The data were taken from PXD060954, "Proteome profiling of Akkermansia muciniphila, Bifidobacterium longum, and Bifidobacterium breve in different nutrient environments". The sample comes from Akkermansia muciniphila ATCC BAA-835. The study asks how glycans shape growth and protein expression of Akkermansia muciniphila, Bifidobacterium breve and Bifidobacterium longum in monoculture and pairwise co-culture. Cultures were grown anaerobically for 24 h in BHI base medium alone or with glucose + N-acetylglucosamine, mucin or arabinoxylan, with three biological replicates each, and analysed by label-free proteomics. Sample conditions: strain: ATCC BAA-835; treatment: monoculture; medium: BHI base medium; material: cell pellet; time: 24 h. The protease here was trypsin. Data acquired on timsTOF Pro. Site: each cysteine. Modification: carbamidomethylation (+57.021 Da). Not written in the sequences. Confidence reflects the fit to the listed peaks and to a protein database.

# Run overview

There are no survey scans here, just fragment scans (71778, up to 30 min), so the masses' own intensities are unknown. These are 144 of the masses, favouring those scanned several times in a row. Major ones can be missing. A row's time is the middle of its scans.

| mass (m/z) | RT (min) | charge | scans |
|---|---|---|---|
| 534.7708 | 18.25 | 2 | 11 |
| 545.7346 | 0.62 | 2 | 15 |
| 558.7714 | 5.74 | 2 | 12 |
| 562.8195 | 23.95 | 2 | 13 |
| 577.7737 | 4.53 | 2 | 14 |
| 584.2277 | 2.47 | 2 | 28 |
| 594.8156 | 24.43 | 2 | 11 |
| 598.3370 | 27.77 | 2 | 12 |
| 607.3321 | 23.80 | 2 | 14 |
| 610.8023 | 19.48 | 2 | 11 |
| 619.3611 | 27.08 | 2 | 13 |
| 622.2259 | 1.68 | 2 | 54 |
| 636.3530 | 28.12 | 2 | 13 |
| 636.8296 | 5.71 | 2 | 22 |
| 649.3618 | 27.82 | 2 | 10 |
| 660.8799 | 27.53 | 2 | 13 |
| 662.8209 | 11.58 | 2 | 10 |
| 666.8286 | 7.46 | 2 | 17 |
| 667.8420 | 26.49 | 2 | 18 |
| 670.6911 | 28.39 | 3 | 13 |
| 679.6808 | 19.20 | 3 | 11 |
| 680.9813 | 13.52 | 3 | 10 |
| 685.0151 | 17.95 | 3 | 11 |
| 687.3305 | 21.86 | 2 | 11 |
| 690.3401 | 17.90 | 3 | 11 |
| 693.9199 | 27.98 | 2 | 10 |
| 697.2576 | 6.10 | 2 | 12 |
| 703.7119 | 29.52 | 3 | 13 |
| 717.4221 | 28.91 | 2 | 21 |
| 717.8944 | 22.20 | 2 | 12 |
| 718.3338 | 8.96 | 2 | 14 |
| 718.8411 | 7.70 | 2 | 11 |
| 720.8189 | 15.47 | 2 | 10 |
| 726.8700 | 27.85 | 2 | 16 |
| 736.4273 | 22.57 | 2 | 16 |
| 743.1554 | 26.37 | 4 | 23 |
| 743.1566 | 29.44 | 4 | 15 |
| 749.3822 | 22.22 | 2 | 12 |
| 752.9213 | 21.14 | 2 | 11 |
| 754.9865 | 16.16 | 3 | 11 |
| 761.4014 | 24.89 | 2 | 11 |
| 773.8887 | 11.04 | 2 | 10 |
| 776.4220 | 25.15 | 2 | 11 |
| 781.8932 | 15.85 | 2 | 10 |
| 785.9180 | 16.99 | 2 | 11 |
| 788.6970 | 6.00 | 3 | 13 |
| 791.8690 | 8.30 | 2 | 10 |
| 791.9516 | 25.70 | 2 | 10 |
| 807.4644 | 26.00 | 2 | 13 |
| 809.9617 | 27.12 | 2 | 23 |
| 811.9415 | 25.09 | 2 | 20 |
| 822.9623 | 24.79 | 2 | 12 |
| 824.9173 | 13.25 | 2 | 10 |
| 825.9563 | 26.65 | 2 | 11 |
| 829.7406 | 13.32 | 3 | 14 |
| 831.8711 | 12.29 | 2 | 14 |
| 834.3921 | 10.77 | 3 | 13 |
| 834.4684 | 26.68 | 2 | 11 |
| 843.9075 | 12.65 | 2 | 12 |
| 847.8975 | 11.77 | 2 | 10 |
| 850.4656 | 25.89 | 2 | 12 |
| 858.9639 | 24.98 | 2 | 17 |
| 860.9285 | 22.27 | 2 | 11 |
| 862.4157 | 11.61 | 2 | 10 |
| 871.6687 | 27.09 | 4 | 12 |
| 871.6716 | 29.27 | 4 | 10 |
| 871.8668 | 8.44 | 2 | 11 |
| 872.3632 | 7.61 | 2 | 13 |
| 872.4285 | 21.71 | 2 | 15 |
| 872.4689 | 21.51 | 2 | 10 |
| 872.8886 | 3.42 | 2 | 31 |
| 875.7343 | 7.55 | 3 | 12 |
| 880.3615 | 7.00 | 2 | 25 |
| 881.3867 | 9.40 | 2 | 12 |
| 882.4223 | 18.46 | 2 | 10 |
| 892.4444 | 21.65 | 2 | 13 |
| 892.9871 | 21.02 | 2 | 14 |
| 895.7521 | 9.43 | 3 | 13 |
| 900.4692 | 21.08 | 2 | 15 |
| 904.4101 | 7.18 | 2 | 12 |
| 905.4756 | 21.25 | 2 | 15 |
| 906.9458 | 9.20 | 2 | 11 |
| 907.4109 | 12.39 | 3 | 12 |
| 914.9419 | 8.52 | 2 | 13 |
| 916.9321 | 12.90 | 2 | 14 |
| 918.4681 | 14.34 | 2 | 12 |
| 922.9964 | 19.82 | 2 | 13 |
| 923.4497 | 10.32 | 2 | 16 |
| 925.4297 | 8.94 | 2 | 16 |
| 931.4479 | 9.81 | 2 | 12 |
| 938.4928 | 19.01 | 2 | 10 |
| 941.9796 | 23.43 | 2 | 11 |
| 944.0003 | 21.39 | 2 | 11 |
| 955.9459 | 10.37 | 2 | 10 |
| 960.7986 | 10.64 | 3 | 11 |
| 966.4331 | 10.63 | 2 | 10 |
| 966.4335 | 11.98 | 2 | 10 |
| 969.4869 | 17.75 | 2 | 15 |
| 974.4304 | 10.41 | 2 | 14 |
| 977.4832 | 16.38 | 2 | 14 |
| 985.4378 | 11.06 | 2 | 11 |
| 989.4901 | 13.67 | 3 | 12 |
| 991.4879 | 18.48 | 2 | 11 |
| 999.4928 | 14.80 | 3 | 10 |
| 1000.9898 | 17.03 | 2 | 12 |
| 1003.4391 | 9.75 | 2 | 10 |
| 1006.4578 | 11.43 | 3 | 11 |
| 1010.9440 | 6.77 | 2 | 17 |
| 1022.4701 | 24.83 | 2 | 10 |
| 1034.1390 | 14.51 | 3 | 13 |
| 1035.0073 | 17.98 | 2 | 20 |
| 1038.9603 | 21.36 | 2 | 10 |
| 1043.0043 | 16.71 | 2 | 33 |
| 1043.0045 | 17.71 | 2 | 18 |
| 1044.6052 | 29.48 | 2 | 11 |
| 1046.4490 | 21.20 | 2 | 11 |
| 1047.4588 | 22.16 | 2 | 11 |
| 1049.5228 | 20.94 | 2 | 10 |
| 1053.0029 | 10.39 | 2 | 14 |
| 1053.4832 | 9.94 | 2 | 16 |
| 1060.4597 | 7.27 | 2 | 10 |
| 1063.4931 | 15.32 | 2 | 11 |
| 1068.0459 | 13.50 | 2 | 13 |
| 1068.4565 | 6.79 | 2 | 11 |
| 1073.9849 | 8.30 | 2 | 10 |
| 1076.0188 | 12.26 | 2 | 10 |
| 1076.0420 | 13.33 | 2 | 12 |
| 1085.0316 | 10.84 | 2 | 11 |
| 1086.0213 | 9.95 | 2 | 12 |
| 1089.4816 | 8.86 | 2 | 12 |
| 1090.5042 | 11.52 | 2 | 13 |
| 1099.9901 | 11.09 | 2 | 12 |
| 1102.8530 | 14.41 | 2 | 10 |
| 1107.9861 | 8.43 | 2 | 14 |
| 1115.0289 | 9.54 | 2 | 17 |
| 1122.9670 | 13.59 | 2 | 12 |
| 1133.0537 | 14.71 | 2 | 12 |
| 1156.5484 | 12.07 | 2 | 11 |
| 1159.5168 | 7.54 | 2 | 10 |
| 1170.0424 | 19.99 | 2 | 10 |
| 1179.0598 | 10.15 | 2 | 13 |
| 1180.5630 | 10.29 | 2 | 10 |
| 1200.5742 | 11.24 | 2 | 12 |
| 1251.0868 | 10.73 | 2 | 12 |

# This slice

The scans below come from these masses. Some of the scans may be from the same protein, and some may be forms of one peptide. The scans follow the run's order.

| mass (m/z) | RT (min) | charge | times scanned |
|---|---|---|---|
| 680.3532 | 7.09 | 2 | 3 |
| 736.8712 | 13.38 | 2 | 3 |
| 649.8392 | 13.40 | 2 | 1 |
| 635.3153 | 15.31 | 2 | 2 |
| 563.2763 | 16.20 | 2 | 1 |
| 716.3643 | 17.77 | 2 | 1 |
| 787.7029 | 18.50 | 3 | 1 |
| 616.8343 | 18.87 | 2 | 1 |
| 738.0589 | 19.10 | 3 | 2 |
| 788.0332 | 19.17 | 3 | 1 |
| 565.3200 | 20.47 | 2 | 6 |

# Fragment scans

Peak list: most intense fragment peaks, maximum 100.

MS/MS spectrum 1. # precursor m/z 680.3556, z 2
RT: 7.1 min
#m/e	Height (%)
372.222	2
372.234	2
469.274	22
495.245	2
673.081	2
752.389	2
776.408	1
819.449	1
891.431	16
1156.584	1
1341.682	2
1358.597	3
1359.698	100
Identified fragments:
  372.222 y4+
  469.274 y5+
  752.389 y8+
  776.408 b7+
  891.431 b8+
  1156.584 b11+
  1359.698 parent+
Sequences that fit:
* RPEPQPADPPAGK | 0.90
Source protein: DUF805 domain-containing protein (Amuc_1482, B2UL31)

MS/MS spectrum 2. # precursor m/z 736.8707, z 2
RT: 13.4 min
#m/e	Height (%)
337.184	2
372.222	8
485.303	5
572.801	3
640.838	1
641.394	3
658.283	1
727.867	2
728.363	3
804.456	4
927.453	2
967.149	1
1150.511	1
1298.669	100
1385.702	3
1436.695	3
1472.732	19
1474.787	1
Identified fragments:
  372.222 y3+
  485.303 y4+
  641.394 y6+
  804.456 y7+
  572.801 y10++
  1298.669 y12+
  1385.702 y13+
  640.838 y12-H2O++
  727.867 parent-H2O++
  728.363 parent-NH3++
  1472.732 parent+
  658.283 internal PGPNEY
Sequences that fit:
* SSPGPNEYGVLPQK | 0.99
Source protein: DUF805 domain-containing protein (Amuc_1482, B2UL31)

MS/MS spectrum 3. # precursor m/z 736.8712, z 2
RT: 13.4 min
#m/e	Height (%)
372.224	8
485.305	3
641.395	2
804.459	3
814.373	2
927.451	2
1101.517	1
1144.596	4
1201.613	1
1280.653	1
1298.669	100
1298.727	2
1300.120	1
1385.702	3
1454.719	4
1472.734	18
The same precursor as scan 2 and at about the same time. The peaks in common include that scan's y3+, y4+, y6+, y7+, y12+ and y13+.
Identified fragments:
  372.224 y3+
  485.305 y4+
  641.395 y6+
  804.459 y7+
  1144.596 y10+
  1201.613 y11+
  1298.669 y12+
  1385.702 y13+
  1101.517 b11+
  1280.653 y12-H2O+
  1472.734 parent+
Sequences that fit:
* SSPGPNEYGVLPQK | 0.99
Source protein: DUF805 domain-containing protein (Amuc_1482, B2UL31)

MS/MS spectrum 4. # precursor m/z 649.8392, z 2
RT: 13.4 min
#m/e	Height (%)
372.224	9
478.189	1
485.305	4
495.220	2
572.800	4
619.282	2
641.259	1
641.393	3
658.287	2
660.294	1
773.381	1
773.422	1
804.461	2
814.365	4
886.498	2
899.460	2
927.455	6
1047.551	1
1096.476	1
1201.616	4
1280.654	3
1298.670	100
Relative to scan 2, the neutral mass is about 174.06 Da lighter. The peaks in common include that scan's y3+, y4+, y6+, y7+ and y10++.
Identified fragments:
  372.224 y3+
  485.305 y4+
  641.393 y6+
  804.461 y7+
  1047.551 y9+
  572.800 y10++
  1201.616 y11+
  495.220 b5+
  658.287 b6+
  814.365 b8+
  927.455 b9+
  478.189 b5-NH3+
  641.259 b6-NH3+
  899.460 a9+
  1298.670 parent+
  660.294 internal PNEYGV
Sequences that fit:
* PGPNEYGVLPQK | 0.99
Source protein: DUF805 domain-containing protein (Amuc_1482, B2UL31)

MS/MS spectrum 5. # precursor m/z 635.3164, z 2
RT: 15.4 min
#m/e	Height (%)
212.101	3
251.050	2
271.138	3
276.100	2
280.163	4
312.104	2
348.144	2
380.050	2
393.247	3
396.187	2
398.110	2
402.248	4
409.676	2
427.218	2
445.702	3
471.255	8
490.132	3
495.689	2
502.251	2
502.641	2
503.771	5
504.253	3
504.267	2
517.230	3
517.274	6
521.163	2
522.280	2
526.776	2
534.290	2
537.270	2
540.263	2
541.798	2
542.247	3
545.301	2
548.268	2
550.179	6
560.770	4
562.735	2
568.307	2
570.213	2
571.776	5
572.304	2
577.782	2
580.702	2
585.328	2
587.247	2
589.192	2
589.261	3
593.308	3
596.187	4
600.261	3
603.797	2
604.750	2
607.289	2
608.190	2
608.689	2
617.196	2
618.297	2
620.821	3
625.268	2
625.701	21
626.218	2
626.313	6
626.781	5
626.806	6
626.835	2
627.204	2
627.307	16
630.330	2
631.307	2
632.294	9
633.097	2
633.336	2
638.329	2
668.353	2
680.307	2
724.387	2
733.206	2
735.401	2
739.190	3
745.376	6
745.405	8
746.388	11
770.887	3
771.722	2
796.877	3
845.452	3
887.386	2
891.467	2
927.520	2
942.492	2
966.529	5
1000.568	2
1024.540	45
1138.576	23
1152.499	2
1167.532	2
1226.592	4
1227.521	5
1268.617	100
Identified fragments: none
Sequences that fit: unknown

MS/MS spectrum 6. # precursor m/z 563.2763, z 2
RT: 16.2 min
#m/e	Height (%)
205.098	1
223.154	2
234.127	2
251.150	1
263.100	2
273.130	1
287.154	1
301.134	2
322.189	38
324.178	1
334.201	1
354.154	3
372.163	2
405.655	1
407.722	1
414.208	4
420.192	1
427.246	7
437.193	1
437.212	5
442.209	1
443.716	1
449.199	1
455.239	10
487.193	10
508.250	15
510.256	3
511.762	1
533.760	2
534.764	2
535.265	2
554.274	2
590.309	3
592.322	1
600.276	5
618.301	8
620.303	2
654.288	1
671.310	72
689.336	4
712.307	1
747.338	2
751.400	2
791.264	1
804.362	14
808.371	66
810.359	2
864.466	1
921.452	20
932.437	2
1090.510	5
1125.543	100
Identified fragments:
  322.189 y2+
  437.212 y3+
  508.250 y4+
  671.310 y5+
  808.371 y6+
  921.452 y7+
  534.764 y8++
  205.098 b2+
  455.239 b4+
  618.301 b5+
  689.336 b6+
  804.362 b7+
  420.192 y3-NH3+
  654.288 y5-NH3+
  427.246 a4+
  590.309 a5+
  554.274 parent-H2O++
  1125.543 parent+
  223.154 internal LH-CO
  251.150 internal LH
  263.100 internal DF
  372.163 internal HYA
  487.193 internal HYAD
  535.265 y8++ isotope
Sequences that fit:
* GFLHYADFR | 0.99
Source protein: DUF805 domain-containing protein (Amuc_1482, B2UL31)

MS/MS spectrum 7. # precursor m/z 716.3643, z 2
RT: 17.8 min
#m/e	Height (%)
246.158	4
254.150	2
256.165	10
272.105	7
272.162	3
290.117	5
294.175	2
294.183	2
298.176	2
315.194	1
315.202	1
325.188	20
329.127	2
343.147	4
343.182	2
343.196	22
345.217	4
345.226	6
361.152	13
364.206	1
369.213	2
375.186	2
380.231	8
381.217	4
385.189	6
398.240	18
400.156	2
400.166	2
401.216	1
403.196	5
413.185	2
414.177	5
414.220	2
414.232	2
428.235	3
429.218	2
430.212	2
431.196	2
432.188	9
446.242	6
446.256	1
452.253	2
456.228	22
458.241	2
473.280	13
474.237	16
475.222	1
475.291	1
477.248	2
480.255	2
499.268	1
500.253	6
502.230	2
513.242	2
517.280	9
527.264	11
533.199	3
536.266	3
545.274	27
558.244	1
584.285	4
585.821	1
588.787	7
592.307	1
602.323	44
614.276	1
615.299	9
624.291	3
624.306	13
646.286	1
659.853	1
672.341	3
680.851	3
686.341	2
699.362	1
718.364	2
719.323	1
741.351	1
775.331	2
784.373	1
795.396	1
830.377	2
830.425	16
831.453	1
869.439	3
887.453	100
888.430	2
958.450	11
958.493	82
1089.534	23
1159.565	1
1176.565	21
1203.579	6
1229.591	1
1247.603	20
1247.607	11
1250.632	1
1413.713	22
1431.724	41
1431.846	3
Identified fragments:
  246.158 y2+
  345.226 y3+
  473.280 y4+
  602.323 y5+
  830.425 y7+
  887.453 y8+
  958.493 y9+
  1089.534 y10+
  1176.565 y11+
  588.787 y11++
  1247.607 y12+
  624.306 y12++
  680.851 y13++
  256.165 b3+
  343.196 b4+
  474.237 b5+
  545.274 b6+
  869.439 y8-H2O+
  536.266 y10-H2O++
  1229.591 y12-H2O+
  615.299 y12-H2O++
  672.341 y13-NH3++
  325.188 b4-H2O+
  456.228 b5-H2O+
  527.264 b6-H2O+
  584.285 b7-H2O+
  315.202 a4+
  446.242 a5+
  517.280 a6+
  1431.724 parent+
  254.150 internal LAS-H2O
  272.105 internal ASM-H2O
  272.162 internal LAS
  290.117 internal ASM
  361.152 internal ASMA
Sequences that fit:
* ALASMAGDIEQVAR | 0.99
Source protein: Phosphoheptose isomerase (gmhA, B2UNE0)

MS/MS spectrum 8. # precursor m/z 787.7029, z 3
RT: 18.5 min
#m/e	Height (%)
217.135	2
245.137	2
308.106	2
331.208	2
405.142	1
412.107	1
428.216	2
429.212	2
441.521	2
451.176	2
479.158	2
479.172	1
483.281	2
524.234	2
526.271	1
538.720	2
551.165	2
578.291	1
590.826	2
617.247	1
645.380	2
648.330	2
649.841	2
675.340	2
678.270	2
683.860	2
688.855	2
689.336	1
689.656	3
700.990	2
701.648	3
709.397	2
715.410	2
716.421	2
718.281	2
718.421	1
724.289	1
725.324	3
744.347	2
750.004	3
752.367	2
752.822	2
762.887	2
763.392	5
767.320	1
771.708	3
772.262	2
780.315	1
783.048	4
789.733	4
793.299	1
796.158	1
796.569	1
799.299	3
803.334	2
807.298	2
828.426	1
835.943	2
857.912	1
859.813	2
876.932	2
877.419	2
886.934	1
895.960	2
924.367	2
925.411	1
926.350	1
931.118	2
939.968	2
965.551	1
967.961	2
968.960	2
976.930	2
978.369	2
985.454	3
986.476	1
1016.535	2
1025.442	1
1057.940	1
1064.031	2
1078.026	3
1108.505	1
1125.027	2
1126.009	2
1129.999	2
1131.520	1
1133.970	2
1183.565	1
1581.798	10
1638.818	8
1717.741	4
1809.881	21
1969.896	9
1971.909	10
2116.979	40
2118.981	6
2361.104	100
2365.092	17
Identified fragments:
  331.208 y3+
  715.410 y7+
  965.551 y9+
  483.281 y9++
  590.826 y11++
  648.330 y12++
  683.860 y13++
  762.887 y15++
  1581.798 y16+
  1638.818 y17+
  876.932 y18++
  1809.881 y19+
  1969.896 y20+
  985.454 y20++
  2116.979 y21+
  780.315 b7+
  924.367 b9+
  767.320 b15++
  1717.741 b17+
  675.340 y13-NH3++
  978.369 b10-NH3+
  217.135 a2+
  2361.104 parent+
  479.172 internal FCGN
Sequences that fit:
* IMFCGNGGSAADSQHLAAELVGR | 0.99
Source protein: Phosphoheptose isomerase (gmhA, B2UNE0)

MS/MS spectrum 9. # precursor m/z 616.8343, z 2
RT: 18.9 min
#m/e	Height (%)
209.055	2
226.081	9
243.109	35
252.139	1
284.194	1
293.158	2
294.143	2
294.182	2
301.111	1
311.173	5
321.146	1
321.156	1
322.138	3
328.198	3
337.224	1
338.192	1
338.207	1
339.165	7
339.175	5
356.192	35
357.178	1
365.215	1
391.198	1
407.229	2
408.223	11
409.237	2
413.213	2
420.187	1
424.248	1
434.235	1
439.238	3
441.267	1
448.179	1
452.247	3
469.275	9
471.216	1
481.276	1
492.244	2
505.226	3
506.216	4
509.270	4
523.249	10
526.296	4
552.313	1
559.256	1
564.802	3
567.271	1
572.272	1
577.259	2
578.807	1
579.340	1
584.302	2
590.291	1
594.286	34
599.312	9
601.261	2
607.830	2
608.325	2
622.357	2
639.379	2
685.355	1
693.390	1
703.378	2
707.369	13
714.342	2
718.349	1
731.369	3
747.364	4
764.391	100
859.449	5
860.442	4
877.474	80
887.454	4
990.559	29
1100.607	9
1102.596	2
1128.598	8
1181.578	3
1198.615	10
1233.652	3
Identified fragments:
  294.182 y2+
  408.223 y3+
  523.249 y4+
  594.286 y5+
  707.369 y6+
  764.391 y7+
  877.474 y8+
  439.238 y8++
  990.559 y9+
  243.109 b2+
  356.192 b3+
  469.275 b4+
  526.296 b5+
  639.379 b6+
  391.198 y3-NH3+
  577.259 y5-NH3+
  747.364 y7-NH3+
  860.442 y8-NH3+
  1100.607 y10-H2O+
  226.081 b2-NH3+
  339.165 b3-NH3+
  452.247 b4-NH3+
  509.270 b5-NH3+
  622.357 b6-NH3+
  693.390 b7-NH3+
  328.198 a3+
  607.830 parent-H2O++
  608.325 parent-NH3++
  284.194 internal ILG
  301.111 internal ADN
  357.178 internal GIAD
  448.179 internal ADNF
Sequences that fit:
* NQILGIADNFK | 0.99
Source protein: Phosphoheptose isomerase (gmhA, B2UNE0)

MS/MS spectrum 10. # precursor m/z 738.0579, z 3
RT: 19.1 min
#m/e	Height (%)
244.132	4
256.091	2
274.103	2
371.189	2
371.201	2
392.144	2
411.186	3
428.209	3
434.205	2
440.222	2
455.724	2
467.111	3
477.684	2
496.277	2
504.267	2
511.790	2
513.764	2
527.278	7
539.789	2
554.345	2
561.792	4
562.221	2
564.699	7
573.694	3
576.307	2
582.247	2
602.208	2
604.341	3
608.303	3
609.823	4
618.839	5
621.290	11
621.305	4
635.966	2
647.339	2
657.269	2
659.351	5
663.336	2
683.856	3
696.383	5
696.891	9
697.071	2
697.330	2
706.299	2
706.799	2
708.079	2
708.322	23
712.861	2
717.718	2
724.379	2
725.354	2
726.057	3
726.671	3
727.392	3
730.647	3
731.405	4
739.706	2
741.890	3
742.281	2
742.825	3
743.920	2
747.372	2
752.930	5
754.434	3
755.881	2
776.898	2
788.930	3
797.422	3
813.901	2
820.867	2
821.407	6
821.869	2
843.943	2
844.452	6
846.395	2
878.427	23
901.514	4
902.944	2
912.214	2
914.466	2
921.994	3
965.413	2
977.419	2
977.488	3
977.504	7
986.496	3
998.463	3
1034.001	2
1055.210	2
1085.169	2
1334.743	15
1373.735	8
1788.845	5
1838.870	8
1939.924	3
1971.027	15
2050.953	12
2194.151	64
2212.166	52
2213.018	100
Identified fragments:
  621.290 y6+
  708.322 y7+
  821.407 y8+
  878.427 y9+
  977.504 y10+
  1971.027 y20+
  371.189 b3+
  428.209 b4+
  527.278 b5+
  561.792 b11++
  1334.743 b13+
  696.383 b14++
  752.930 b15++
  411.186 b4-NH3+
  609.823 b12-NH3++
  659.351 b13-NH3++
  1373.735 b14-H2O+
  743.920 b15-H2O++
  2212.166 parent+
  496.277 internal PGDLL
Sequences that fit:
* QLEGVGRPGDLLVGLSTSGNSR | 0.90
Source protein: Phosphoheptose isomerase (gmhA, B2UNE0)

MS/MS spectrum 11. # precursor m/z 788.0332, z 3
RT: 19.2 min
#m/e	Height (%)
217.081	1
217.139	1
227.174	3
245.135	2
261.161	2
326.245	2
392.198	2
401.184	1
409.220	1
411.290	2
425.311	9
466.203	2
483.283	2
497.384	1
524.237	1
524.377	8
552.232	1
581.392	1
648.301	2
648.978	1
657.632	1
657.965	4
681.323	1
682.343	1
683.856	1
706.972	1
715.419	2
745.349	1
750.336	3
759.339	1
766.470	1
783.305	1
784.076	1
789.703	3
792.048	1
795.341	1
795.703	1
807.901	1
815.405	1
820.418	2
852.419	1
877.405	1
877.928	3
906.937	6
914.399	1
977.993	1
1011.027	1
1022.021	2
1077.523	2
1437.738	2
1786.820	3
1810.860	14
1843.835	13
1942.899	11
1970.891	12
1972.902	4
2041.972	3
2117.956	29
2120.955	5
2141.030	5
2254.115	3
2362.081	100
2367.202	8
Against scan 8, this peptide measures about 0.99 Da heavier. Recurring here: scan 8's y7+, y9++ and y13++. Moved by the same mass: that scan's y19+ to 1810.860, y20+ to 1970.891, y21+ to 2117.956.
Identified fragments:
  715.419 y7+
  483.283 y9++
  683.856 y13++
  1437.738 y14+
  1810.860 y19+
  1970.891 y20+
  657.632 y20+++
  2117.956 y21+
  750.336 y22+++
  245.135 b2+
  392.198 b3+
  552.232 b4+
  217.139 a2+
  524.237 a4+
  2362.081 parent+
Sequences that fit:
* IMFCGN(deam)GGSAADSQHLAAELVGR | 0.60
Source protein: Phosphoheptose isomerase (gmhA, B2UNE0), if the peptide is right

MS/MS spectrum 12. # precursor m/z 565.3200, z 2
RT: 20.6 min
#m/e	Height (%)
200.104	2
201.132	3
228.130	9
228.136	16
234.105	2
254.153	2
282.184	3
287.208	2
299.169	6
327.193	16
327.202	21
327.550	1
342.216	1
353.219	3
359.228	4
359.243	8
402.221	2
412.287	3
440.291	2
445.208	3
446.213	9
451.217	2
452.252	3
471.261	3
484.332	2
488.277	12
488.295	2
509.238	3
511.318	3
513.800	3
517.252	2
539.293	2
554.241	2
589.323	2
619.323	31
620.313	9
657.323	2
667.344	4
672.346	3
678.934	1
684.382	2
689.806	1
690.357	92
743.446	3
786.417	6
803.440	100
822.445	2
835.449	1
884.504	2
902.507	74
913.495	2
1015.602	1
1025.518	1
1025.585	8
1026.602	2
Identified fragments:
  359.243 y3+
  488.277 y4+
  619.323 y5+
  690.357 y6+
  803.440 y7+
  402.221 y7++
  902.507 y8+
  1015.602 y9+
  228.136 b2+
  327.202 b3+
  440.291 b4+
  511.318 b5+
  884.504 b8+
  342.216 y3-NH3+
  471.261 y4-NH3+
  672.346 y6-H2O+
  786.417 y7-NH3+
  445.208 internal LAME
Sequences that fit:
* NIVLAMELAR | 0.99
Source protein: Phosphoheptose isomerase (gmhA, B2UNE0)

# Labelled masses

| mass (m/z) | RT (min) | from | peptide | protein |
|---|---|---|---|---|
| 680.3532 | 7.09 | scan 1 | RPEPQPADPPAGK | DUF805 domain-containing protein (B2UL31) |
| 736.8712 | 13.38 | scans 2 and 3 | SSPGPNEYGVLPQK | DUF805 domain-containing protein (B2UL31) |
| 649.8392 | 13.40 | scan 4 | PGPNEYGVLPQK | DUF805 domain-containing protein (B2UL31) |
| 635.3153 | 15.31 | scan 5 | unlabelled | - |
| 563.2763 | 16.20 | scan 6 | GFLHYADFR | DUF805 domain-containing protein (B2UL31) |
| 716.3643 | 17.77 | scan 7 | ALASMAGDIEQVAR | gmhA |
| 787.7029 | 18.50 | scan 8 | IMFCGNGGSAADSQHLAAELVGR | gmhA |
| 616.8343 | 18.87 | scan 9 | NQILGIADNFK | gmhA |
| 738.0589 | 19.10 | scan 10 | QLEGVGRPGDLLVGLSTSGNSR | gmhA |
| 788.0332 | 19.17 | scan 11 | IMFCGN(deam)GGSAADSQHLAAELVGR (uncertain) | gmhA, if the peptide is right |
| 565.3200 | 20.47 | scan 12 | NIVLAMELAR | gmhA |

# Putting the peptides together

- Scans 1, 2, 3, 4 and 6: 4 peptides of DUF805 domain-containing protein (Amuc_1482, B2UL31). These scans cover residues 36-44, 152-164 and 354-367 of its 371 residues.
- Scans 7, 8, 9, 10 and 12: 5 peptides of Phosphoheptose isomerase (gmhA, B2UNE0). These scans cover residues 7-31, 43-65 and 101-132 of its 189 residues. Scan 11 may belong here too.